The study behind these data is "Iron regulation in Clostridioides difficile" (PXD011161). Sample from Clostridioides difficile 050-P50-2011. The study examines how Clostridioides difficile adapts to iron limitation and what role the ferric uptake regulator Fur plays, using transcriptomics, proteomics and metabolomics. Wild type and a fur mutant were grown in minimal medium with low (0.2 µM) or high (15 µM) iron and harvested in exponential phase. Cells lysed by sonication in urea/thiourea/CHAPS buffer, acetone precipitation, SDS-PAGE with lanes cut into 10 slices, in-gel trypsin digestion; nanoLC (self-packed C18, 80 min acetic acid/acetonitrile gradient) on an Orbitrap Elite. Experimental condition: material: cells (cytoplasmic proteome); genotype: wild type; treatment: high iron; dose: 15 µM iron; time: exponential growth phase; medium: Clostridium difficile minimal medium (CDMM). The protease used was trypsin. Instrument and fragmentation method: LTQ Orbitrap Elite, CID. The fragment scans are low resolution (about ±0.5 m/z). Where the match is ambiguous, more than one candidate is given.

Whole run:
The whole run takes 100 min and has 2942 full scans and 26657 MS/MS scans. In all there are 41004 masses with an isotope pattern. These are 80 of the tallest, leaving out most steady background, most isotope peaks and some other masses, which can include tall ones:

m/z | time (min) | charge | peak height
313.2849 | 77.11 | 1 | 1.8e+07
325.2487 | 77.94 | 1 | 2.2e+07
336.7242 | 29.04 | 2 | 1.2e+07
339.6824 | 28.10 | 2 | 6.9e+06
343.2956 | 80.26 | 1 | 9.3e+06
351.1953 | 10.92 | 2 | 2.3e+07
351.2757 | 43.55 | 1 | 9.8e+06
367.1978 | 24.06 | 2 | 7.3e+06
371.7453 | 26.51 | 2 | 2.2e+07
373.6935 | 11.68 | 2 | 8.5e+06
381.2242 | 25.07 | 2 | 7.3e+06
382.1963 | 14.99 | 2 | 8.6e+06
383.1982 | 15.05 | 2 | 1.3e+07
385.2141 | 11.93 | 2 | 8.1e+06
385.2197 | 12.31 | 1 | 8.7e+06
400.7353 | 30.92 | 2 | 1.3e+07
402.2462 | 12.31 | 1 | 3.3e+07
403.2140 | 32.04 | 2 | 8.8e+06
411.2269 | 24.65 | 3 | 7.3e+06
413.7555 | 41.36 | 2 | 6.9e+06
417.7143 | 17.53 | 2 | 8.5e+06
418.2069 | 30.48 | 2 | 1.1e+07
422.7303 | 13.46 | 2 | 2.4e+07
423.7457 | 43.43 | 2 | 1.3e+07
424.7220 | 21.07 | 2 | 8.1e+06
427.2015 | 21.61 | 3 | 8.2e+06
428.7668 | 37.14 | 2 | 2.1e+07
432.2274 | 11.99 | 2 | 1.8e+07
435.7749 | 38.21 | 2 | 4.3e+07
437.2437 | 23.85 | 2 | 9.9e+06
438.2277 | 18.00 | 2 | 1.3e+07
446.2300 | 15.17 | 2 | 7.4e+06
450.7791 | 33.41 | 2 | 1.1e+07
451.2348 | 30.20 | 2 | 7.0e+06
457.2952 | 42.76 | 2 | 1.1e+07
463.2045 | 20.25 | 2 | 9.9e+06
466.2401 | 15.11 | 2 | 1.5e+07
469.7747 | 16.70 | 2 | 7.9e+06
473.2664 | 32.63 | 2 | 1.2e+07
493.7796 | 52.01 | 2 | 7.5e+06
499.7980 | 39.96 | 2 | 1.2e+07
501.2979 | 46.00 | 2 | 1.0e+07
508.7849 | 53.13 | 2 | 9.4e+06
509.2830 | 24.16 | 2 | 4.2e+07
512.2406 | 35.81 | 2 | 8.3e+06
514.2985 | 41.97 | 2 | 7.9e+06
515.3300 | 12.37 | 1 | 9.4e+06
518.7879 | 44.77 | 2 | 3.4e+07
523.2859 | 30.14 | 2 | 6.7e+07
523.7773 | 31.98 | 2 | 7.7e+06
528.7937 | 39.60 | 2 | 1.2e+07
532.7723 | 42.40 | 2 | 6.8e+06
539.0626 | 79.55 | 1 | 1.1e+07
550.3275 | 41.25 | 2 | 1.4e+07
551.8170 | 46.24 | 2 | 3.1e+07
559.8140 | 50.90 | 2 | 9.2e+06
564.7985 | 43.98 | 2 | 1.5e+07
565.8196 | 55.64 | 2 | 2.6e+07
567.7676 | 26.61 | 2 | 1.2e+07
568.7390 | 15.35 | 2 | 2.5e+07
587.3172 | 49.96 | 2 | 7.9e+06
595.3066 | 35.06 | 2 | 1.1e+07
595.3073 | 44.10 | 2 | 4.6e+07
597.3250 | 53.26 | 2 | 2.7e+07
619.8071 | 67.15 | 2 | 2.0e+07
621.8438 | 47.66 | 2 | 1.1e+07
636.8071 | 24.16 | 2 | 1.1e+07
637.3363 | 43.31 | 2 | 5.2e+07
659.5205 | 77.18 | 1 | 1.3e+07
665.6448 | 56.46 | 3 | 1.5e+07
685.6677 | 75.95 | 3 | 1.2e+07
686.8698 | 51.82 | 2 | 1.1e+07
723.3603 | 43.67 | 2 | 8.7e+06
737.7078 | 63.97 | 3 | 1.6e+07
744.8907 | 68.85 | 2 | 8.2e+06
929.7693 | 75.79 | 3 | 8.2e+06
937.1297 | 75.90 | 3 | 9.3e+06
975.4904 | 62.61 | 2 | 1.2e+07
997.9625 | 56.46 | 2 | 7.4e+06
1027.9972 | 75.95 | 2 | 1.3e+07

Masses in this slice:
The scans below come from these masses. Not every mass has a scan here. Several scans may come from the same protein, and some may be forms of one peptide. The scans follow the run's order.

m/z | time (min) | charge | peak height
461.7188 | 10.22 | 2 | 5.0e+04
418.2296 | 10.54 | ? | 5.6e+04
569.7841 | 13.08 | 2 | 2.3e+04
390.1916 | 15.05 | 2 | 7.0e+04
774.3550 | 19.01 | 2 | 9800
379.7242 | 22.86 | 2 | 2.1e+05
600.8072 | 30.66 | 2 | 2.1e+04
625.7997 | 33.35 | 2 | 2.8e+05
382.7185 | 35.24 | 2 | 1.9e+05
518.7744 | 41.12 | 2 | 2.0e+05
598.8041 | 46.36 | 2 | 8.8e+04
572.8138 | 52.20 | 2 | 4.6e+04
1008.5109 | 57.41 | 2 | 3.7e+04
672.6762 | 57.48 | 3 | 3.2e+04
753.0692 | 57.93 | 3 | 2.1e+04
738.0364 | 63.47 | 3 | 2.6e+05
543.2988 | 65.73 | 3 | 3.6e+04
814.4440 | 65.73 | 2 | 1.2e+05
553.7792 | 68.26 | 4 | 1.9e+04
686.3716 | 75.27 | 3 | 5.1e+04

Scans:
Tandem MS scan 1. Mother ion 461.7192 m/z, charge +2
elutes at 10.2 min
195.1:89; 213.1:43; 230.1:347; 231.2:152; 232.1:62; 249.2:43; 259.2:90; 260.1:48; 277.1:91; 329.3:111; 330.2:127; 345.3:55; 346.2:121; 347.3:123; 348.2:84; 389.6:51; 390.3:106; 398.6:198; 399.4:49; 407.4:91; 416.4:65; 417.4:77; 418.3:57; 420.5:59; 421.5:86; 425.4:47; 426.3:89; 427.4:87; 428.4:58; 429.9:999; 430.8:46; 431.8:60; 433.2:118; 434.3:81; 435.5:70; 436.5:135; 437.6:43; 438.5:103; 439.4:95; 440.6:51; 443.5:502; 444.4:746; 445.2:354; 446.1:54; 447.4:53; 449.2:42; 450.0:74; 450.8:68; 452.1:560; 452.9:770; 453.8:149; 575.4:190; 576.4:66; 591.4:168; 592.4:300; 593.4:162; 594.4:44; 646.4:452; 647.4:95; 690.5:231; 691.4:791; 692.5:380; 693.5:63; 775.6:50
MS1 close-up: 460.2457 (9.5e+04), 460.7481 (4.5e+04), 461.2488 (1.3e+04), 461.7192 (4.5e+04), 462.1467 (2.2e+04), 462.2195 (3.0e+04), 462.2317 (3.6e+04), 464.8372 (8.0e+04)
Ranked matches: {"M[Oxidation]EANNSIK": "almost certain"}
Assigned peaks:
347.3,y3 +SIK
575.4,y5 +NN
646.4,y6 +A
277.1,b2 +M[Oxidation]E
329.3,y3-H2O
259.2,b2-H2O
249.2,a2
330.2,b3-H2O or y3-NH3
452.9,prec-H2O++
647.4,y6 iso1

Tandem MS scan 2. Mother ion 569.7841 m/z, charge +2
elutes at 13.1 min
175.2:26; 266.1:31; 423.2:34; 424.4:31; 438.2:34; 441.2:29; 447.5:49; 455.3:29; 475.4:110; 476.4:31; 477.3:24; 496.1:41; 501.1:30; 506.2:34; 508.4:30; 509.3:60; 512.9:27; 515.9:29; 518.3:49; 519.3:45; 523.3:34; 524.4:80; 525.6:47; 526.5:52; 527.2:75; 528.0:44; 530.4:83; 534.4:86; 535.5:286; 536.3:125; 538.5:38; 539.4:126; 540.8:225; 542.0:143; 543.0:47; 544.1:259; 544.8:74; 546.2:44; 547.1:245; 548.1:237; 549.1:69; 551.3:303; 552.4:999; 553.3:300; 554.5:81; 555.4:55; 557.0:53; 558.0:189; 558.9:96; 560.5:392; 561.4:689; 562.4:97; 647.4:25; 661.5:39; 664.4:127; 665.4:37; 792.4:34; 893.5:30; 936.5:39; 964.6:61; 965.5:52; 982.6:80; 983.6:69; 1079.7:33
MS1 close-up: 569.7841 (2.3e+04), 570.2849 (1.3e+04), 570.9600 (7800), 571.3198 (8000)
Ranked matches: {"RGYTGEQTAR": "almost certain"}
Assigned peaks:
175.2,y1 +R
475.4,y4 +QTA
661.5,y6 +GE
982.6,y9 +GYT
535.5,b5
664.4,b6 +E
792.4,b7 +Q
893.5,b8 +T
518.3,b5-NH3
647.4,b6-NH3
560.5,prec-H2O++
476.4,y4 iso1
536.3,b5 iso1
665.4,b6 iso1

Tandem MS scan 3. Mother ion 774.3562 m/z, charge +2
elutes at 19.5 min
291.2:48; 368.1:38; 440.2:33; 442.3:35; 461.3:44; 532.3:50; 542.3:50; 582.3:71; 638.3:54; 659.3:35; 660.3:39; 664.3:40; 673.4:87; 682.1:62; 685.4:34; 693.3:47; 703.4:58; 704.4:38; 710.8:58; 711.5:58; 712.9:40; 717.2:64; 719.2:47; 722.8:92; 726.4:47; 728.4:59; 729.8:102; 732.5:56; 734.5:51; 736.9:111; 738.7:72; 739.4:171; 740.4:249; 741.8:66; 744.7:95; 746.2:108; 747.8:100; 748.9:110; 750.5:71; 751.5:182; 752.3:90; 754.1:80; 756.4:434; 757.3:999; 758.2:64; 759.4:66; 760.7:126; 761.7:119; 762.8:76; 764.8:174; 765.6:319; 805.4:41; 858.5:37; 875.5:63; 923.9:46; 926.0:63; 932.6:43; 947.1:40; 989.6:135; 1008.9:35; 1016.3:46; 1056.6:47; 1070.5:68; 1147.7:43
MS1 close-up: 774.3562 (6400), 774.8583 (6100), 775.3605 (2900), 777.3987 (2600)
Ranked matches: {"QGGTGGTGGN[Deamidated]GGNAGLGSK": "highly likely", "QGGTGGTGGNGGN[Deamidated]AGLGSK": "less likely"}
Assigned peaks (first sequence):
291.2,y3 +GSK
461.3,y5 +GL
532.3,y6 +A
703.4,y8 +GN
760.7,y9 +G
875.5,y10 +N[Deamidated]
932.6,y11 +G
989.6,y12 +G
1147.7,y14 +GT
673.4,b9
685.4,y8-H2O
858.5,y10-NH3
542.3,b7-NH3
1070.5,b14-NH3
765.6,prec-H2O++

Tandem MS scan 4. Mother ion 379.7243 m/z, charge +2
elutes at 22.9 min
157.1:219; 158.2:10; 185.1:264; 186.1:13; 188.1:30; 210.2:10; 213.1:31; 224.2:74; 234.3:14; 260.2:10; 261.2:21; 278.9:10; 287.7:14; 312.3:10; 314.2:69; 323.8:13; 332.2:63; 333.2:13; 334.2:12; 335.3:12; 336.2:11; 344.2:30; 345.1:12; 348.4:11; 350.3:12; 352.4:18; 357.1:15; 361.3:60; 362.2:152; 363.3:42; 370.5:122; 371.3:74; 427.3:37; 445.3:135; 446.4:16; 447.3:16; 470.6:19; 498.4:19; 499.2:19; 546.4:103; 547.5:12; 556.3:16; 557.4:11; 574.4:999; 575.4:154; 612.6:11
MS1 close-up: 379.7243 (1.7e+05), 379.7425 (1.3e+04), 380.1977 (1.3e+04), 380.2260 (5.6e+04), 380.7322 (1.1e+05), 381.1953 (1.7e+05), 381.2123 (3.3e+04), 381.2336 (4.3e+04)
Ranked matches: {"AIEIANK": "almost certain"}
Assigned peaks:
261.2,y2 +NK
332.2,y3 +A
445.3,y4 +I
574.4,y5 +E
344.2,y6++ +I
185.1,b2 +AI
427.3,b4 +EI
157.1,a2
370.5,prec-H2O++
446.4,y4 iso1
575.4,y5 iso1

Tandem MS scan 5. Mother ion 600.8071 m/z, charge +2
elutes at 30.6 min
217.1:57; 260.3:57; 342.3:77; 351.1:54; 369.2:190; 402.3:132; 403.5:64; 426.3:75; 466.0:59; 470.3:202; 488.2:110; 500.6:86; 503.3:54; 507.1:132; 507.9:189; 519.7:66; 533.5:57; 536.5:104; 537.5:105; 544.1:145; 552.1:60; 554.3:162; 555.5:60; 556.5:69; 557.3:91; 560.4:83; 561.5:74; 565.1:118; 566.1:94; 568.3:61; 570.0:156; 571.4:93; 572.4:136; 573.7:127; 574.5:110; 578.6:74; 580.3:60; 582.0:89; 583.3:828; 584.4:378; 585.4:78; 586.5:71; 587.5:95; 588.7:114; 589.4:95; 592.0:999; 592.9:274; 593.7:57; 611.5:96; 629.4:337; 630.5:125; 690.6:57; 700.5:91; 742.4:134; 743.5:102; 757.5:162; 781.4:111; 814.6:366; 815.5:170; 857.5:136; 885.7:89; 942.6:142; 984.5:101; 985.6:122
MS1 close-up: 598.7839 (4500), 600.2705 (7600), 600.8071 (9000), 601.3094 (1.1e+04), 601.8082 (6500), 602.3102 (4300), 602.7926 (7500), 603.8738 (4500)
Ranked matches: {"GGSGGAGGAGGLGGIR": "almost certain"}
Assigned peaks:
402.3,y4
629.4,y7 +GGL
700.5,y8 +A
757.5,y9 +G
814.6,y10 +G
885.7,y11 +A
942.6,y12 +G
500.6,y13++ +G
611.5,y7-H2O
369.2,b6-H2O
426.3,b7-H2O
781.4,b12-H2O
554.3,b9-H2O or y6-H2O
592.0,prec-H2O++
630.5,y7 iso1
815.5,y10 iso1

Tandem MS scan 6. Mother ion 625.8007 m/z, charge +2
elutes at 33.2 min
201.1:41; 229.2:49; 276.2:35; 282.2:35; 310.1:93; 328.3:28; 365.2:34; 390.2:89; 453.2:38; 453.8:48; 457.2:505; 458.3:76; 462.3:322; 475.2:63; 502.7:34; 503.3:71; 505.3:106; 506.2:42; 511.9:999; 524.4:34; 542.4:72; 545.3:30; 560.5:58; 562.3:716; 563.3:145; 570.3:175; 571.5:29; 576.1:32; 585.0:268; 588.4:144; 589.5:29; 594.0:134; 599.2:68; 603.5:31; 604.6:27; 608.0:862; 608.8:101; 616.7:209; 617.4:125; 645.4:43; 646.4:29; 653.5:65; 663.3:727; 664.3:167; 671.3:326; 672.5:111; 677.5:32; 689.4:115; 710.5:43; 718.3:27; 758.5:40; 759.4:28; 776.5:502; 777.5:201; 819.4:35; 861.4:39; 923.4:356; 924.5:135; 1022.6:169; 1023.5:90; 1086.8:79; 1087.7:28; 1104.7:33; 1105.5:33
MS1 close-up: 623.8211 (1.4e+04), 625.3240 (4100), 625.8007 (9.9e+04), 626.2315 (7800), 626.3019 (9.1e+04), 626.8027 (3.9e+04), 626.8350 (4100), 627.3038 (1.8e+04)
Ranked matches: {"EVVM[Oxidation]LTGDNEK": "almost certain"}
Assigned peaks:
276.2,y2 +EK
390.2,y3 +N
505.3,y4 +D
562.3,y5 +G
663.3,y6 +T
776.5,y7 +L
923.4,y8 +M[Oxidation]
462.3,y8++
1022.6,y9 +V
511.9,y9++
229.2,b2 +EV
328.3,b3 +V
475.2,b4 +M[Oxidation]
588.4,b5 +L
689.4,b6 +T
861.4,b8 +GD
545.3,y5-NH3
645.4,y6-H2O
758.5,y7-H2O
310.1,b3-H2O
457.2,b4-H2O
570.3,b5-H2O
671.3,b6-H2O
201.1,a2
616.7,prec-H2O++
506.2,y4 iso1
563.3,y5 iso1
571.5,b5-H2O iso1
589.5,b5 iso1
664.3,y6 iso1
672.5,b6-H2O iso1
777.5,y7 iso1
924.5,y8 iso1
1023.5,y9 iso1

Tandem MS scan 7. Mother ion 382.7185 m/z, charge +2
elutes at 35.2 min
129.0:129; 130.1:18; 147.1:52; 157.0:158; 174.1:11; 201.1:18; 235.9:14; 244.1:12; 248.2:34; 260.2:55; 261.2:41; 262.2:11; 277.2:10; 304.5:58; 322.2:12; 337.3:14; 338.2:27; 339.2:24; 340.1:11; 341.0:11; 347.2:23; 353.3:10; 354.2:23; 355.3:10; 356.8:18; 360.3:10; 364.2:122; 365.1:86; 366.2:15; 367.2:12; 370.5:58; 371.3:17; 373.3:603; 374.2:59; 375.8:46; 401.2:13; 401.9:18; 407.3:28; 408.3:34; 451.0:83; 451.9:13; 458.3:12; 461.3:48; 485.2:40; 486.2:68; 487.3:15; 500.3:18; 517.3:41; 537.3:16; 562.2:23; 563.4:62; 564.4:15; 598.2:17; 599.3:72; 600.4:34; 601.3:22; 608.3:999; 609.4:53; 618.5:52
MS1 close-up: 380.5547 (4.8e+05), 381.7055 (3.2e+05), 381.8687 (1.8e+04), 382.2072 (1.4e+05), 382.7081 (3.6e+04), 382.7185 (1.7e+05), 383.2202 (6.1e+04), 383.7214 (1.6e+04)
Ranked matches: {"GVFNVTK": "almost certain"}
Assigned peaks:
147.1,y1 +K
248.2,y2 +T
347.2,y3 +V
461.3,y4 +N
608.3,y5 +F
157.0,b2 +GV
517.3,b5 +FNV
618.5,b6 +T
129.0,a2 or y1-H2O
373.3,prec-H2O++
609.4,y5 iso1

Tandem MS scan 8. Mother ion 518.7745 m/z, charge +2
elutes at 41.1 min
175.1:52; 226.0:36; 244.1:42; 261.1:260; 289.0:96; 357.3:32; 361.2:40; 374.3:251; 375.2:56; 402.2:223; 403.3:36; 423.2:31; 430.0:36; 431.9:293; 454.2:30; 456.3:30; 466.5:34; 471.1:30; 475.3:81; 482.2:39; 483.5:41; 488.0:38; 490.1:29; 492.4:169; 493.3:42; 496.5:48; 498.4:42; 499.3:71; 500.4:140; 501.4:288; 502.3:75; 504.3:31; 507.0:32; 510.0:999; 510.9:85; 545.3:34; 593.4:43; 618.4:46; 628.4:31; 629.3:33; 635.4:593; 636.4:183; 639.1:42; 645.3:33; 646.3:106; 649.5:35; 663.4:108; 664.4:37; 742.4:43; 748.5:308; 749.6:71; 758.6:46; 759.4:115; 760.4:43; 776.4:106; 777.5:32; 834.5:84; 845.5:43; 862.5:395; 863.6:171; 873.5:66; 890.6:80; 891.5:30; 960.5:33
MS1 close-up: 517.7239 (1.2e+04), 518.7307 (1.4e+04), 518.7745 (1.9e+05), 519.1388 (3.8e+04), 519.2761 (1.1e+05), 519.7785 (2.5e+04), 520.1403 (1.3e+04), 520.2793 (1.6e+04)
Ranked matches: {"SSNLNFINK": "almost certain"}
Assigned peaks:
374.3,y3 +INK
635.4,y5 +NF
748.5,y6 +L
862.5,y7 +N
431.9,y7++
475.3,y8++ +S
175.1,b2 +SS
289.0,b3 +N
402.2,b4 +L
663.4,b6 +NF
776.4,b7 +I
890.6,b8 +N
244.1,y2-NH3
357.3,y3-NH3
504.3,y4-NH3
618.4,y5-NH3
845.5,y7-NH3
498.4,b5-H2O
499.3,b5-NH3
645.3,b6-H2O
646.3,b6-NH3
759.4,b7-NH3
873.5,b8-NH3
261.1,a3 or y2
510.0,prec-H2O++
375.2,y3 iso1
403.3,b4 iso1
636.4,y5 iso1
664.4,b6 iso1
749.6,y6 iso1
760.4,b7-NH3 iso1
777.5,b7 iso1
863.6,y7 iso1
891.5,b8 iso1

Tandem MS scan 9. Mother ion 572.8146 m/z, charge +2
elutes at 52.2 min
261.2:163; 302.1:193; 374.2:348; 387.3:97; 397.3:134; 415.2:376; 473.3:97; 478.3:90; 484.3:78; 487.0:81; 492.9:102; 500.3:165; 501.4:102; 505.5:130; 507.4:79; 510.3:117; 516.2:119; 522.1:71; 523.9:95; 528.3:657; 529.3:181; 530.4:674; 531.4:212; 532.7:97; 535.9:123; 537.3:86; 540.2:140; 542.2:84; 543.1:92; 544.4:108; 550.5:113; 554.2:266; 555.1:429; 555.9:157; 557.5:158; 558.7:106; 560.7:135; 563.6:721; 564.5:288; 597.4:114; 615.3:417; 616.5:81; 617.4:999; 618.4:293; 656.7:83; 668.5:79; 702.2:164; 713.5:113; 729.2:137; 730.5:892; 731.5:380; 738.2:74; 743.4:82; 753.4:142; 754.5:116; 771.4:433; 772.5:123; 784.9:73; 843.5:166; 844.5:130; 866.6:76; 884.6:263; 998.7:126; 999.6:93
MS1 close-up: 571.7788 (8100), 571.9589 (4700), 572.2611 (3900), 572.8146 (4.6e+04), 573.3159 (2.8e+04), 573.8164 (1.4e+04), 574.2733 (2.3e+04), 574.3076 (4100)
Ranked matches: {"GDEILSGVINK": "almost certain"}
Assigned peaks:
261.2,y2 +NK
374.2,y3 +I
473.3,y4 +V
530.4,y5 +G
617.4,y6 +S
730.5,y7 +L
843.5,y8 +I
487.0,y9++ +E
544.4,y10++ +D
302.1,b3 +GDE
415.2,b4 +I
528.3,b5 +L
615.3,b6 +S
771.4,b8 +GV
884.6,b9 +I
397.3,b4-H2O
510.3,b5-H2O
597.4,b6-H2O
753.4,b8-H2O
866.6,b9-H2O
743.4,a8
563.6,prec-H2O++
529.3,b5 iso1
531.4,y5 iso1
616.5,b6 iso1
618.4,y6 iso1
731.5,y7 iso1
772.5,b8 iso1

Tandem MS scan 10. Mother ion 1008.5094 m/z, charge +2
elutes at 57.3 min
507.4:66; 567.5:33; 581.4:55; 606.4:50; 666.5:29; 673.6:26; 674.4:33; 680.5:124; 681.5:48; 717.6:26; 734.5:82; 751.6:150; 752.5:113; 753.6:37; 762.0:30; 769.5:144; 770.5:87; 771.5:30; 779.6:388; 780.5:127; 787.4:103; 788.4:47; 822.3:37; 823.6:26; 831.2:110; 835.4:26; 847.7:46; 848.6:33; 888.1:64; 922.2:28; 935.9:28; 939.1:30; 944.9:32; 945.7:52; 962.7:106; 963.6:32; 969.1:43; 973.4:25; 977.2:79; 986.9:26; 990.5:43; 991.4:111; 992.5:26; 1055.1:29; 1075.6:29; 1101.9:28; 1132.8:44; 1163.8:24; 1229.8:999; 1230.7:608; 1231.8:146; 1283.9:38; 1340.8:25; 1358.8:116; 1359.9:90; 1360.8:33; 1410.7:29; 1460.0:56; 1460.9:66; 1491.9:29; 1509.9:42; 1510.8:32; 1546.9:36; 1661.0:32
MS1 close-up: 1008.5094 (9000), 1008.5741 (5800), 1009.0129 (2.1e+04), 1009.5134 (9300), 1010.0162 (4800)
Ranked matches: {"EIINSTEPGLDIQVGSTDK": "almost certain"}
Assigned peaks:
507.4,y5
606.4,y6 +V
734.5,y7 +Q
847.7,y8 +I
962.7,y9 +D
1075.6,y10 +L
1132.8,y11 +G
1229.8,y12 +P
1358.8,y13 +E
1546.9,y15 +ST
1661.0,y16 +N
831.2,y16++
787.4,b7
1410.7,b13
1509.9,b14 +V
1340.8,y13-H2O
769.5,b7-H2O
1491.9,b14-H2O
788.4,b7 iso1
963.6,y9 iso1
1230.7,y12 iso1
1359.9,y13 iso1
1510.8,b14 iso1

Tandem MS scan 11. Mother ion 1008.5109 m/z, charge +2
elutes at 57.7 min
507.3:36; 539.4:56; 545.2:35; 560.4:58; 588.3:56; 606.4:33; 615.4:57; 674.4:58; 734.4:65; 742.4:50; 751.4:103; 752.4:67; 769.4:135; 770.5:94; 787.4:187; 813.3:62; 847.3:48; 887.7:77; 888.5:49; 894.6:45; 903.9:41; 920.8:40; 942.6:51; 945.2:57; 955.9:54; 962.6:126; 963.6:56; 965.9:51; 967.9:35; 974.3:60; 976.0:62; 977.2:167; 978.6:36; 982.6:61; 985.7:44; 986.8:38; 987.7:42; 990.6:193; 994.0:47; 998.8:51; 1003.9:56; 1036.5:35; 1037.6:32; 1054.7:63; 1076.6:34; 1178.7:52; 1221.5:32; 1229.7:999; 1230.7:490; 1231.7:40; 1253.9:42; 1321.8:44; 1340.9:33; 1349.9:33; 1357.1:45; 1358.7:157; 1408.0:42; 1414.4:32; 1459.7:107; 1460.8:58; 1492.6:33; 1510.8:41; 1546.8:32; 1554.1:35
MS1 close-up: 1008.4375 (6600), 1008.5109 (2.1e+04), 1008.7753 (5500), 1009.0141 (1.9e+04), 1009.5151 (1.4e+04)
Same precursor as scan 10 and at about the same time. Recurring here: scan 10's y5, y6, y7, y8, y9, y12, y13 and y15.
Ranked matches: {"EIINSTEPGLDIQVGSTDK": "almost certain"}
Assigned peaks:
507.3,y5
606.4,y6 +V
734.4,y7 +Q
847.3,y8 +I
962.6,y9 +D
1229.7,y12 +PGL
615.4,y12++
1358.7,y13 +E
1459.7,y14 +T
1546.8,y15 +S
787.4,b7
1054.7,b10 +PGL
588.3,y6-H2O
539.4,b5-H2O
769.4,b7-H2O
1036.5,b10-H2O
963.6,y9 iso1
1230.7,y12 iso1
1460.8,y14 iso1

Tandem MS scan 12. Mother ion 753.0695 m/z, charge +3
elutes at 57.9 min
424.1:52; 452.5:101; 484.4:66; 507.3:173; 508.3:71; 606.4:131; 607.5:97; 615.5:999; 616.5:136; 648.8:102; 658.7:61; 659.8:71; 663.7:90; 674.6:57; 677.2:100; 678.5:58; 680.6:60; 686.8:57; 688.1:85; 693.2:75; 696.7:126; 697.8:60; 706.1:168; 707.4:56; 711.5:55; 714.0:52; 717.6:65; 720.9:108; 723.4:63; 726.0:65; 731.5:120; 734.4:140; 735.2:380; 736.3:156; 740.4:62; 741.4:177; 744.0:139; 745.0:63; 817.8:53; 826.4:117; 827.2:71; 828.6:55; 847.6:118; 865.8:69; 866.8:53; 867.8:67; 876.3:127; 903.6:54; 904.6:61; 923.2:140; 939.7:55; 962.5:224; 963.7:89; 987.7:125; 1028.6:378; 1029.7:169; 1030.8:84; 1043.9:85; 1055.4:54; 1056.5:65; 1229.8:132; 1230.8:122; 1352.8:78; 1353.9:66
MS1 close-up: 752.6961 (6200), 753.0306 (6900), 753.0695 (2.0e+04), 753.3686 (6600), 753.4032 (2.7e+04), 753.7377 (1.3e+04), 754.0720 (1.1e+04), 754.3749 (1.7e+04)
Compared with scan 11, this peptide measures about 241.18 Da heavier. Shared peaks include that scan's y5, y6, y7, y8, y9, y12 and y12++. Shifted by that mass: that scan's b7 to 1028.6 (b9 here).
Ranked matches: {"IKEIINSTEPGLDIQVGSTDK": "almost certain"}
Assigned peaks:
507.3,y5
606.4,y6 +V
734.4,y7 +Q
847.6,y8 +I
962.5,y9 +D
1229.8,y12 +PGL
615.5,y12++
484.4,b4
711.5,b6 +IN
1028.6,b9 +STE
648.8,b12++ +PGL
706.1,b13++ +D
826.4,b15++ +IQ
876.3,b16++ +V
904.6,b17++ +G
508.3,y5 iso1
963.7,y9 iso1
1029.7,b9 iso1
1230.8,y12 iso1

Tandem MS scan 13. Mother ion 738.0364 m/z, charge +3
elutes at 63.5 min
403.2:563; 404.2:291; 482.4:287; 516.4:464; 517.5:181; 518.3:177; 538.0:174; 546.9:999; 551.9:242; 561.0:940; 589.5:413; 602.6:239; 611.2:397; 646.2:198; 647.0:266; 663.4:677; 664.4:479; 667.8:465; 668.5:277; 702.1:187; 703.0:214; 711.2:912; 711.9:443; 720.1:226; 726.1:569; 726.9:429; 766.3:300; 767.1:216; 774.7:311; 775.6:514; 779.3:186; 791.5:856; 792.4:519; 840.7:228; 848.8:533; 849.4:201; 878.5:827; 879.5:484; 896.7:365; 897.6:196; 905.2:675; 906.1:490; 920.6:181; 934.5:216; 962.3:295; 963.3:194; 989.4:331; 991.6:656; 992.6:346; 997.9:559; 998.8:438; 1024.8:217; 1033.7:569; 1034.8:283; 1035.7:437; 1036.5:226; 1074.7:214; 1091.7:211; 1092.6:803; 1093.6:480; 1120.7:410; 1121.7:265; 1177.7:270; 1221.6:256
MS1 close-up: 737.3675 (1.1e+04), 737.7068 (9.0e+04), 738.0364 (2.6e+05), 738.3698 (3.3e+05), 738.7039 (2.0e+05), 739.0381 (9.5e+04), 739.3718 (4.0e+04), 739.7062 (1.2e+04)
Ranked matches: {"KDGNHGLAGKGGSGGAGGAGGFGGIR": "highly likely", "LGEHNIDVLEGNEQFINAAK selected as M+1": "less likely"}
Assigned peaks (first sequence):
663.4,y7
791.5,y9 +GA
1033.7,y13
1120.7,y14 +S
561.0,y14++
1177.7,y15 +G
589.5,y15++
1035.7,b11
1092.6,b12 +G
546.9,b12++
775.6,b19++
934.5,b23++
1074.7,b12-H2O
792.4,y9 iso1
1034.8,y13 iso1
1036.5,b11 iso1
1093.6,b12 iso1
1121.7,y14 iso1

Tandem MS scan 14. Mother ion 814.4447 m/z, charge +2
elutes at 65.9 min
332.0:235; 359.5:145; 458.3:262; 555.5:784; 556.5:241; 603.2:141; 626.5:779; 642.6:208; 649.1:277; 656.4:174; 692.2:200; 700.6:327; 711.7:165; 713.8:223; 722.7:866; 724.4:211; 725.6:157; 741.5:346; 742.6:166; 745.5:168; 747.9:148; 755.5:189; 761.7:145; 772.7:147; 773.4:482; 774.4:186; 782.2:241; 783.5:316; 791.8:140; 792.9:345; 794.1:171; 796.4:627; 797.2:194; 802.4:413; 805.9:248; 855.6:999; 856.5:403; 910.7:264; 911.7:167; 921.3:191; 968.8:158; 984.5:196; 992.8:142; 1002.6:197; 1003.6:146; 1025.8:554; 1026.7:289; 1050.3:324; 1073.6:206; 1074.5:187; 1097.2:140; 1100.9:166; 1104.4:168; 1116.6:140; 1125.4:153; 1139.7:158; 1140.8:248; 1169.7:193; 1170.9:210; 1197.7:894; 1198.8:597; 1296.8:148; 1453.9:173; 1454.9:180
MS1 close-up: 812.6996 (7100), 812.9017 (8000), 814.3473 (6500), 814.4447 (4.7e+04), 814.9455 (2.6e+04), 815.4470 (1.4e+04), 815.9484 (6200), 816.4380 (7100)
Ranked matches: {"IAFVGDGINDAPVLAR": "almost certain"}
Assigned peaks:
359.5,y3 +LAR
458.3,y4 +V
555.5,y5 +P
626.5,y6 +A
741.5,y7 +D
855.6,y8 +N
968.8,y9 +I
1025.8,y10 +G
1140.8,y11 +D
1197.7,y12 +G
1296.8,y13 +V
649.1,y13++
722.7,y14++ +F
603.2,b6
773.4,b8 +GI
1002.6,b10 +ND
1073.6,b11 +A
1453.9,b15
724.4,y7-NH3
642.6,b7-H2O
755.5,b8-H2O
984.5,b10-H2O
556.5,y5 iso1
742.6,y7 iso1
774.4,b8 iso1
856.5,y8 iso1
1003.6,b10 iso1
1026.7,y10 iso1
1198.8,y12 iso1
1454.9,b15 iso1

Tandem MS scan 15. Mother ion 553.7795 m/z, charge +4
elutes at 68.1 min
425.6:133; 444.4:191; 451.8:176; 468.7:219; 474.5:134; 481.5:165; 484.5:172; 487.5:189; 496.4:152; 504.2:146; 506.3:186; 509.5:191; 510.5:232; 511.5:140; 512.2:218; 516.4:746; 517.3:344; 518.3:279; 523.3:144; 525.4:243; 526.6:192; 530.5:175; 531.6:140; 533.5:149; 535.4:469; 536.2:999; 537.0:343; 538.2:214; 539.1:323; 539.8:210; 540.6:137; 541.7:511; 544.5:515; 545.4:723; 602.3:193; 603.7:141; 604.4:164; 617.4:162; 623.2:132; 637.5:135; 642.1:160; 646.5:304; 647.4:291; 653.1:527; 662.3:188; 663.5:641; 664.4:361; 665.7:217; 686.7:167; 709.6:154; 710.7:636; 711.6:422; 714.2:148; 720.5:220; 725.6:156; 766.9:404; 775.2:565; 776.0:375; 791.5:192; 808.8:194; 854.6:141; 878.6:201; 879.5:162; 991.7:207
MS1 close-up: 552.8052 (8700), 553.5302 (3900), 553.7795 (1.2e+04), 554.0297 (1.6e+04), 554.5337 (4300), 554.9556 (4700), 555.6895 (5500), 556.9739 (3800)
Ranked matches: {"KDGNHGLAGKGGSGGAGGAGGFGGIR": "almost certain"}
Assigned peaks:
663.5,y7
791.5,y9 +GA
710.7,y18++
664.4,y7 iso1

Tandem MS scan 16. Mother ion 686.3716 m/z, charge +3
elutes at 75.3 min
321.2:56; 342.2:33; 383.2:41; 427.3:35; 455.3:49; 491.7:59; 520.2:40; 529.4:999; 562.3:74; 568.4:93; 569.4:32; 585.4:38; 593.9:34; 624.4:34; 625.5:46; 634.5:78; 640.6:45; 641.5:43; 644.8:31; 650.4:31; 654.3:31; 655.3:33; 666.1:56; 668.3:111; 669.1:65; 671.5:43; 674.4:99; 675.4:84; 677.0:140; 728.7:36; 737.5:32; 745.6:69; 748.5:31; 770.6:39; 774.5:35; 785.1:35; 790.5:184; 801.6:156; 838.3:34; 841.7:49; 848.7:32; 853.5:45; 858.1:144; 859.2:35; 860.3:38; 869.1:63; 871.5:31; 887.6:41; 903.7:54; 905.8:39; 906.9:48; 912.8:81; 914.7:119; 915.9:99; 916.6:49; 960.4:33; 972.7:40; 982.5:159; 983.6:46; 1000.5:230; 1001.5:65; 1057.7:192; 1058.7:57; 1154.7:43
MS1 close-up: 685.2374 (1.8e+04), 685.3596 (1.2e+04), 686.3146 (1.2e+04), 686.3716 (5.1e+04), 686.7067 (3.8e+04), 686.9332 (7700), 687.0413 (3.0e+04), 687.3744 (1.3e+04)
Ranked matches: {"IIDIIDSTEPGLDIQISSK": "almost certain"}
Assigned peaks:
321.2,y3 +SSK
562.3,y5 +QI
675.4,y6 +I
790.5,y7 +D
1057.7,y10 +PGL
529.4,y10++
593.9,y11++ +E
342.2,b3 +IID
455.3,b4 +I
568.4,b5 +I
770.6,b7 +DS
871.5,b8 +T
1000.5,b9 +E
1154.7,b11 +PG
634.5,b12++ +L
912.8,b17++
853.5,b8-H2O
982.5,b9-H2O
569.4,b5 iso1
983.6,b9-H2O iso1
1001.5,b9 iso1
1058.7,y10 iso1

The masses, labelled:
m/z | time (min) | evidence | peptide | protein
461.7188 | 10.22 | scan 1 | M[Oxidation]EANNSIK | copB
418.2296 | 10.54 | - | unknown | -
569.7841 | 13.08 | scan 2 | RGYTGEQTAR | Metal-dependent peptidase (A0A170Y0P9)
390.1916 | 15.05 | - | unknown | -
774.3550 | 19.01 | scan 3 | QGGTGGTGGN[Deamidated]GGNAGLGSK (site uncertain) | Uncharacterized protein (A0A069A393)
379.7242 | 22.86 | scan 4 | AIEIANK | copB
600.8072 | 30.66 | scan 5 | GGSGGAGGAGGLGGIR | a variant or close relative of Uncharacterized protein (A0A069A393)
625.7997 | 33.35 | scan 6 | EVVM[Oxidation]LTGDNEK | copB
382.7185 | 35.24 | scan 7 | GVFNVTK | copB
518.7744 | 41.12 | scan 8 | SSNLNFINK | copB
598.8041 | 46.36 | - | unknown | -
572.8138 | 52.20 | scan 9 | GDEILSGVINK | copB
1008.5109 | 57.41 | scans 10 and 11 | EIINSTEPGLDIQVGSTDK | copB
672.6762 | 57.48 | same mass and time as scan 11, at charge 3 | EIINSTEPGLDIQVGSTDK | copB
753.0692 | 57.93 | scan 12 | IKEIINSTEPGLDIQVGSTDK | copB
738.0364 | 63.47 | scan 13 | KDGNHGLAGKGGSGGAGGAGGFGGIR | Uncharacterized protein (A0A069A393)
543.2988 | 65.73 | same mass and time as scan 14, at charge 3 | IAFVGDGINDAPVLAR | copB
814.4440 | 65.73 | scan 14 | IAFVGDGINDAPVLAR | copB
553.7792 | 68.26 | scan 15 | KDGNHGLAGKGGSGGAGGAGGFGGIR | Uncharacterized protein (A0A069A393)
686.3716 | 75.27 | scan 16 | IIDIIDSTEPGLDIQISSK | copB

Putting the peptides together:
- Scans 1, 4, 6, 7, 8, 9, 10, 11, 12, 14 and 16: 10 peptides of Copper(I)-transporting ATPase (copB, A0A068ZY82). These scans cover residues 1-8, 37-45, 64-82, 148-168, 361-371, 507-513, 637-647, 687-702 and 736-742 of its 795 residues.
- Scans 3, 5, 13 and 15: 3 peptides of Uncharacterized protein (BN1095_810002, A0A069A393) or of its close relatives.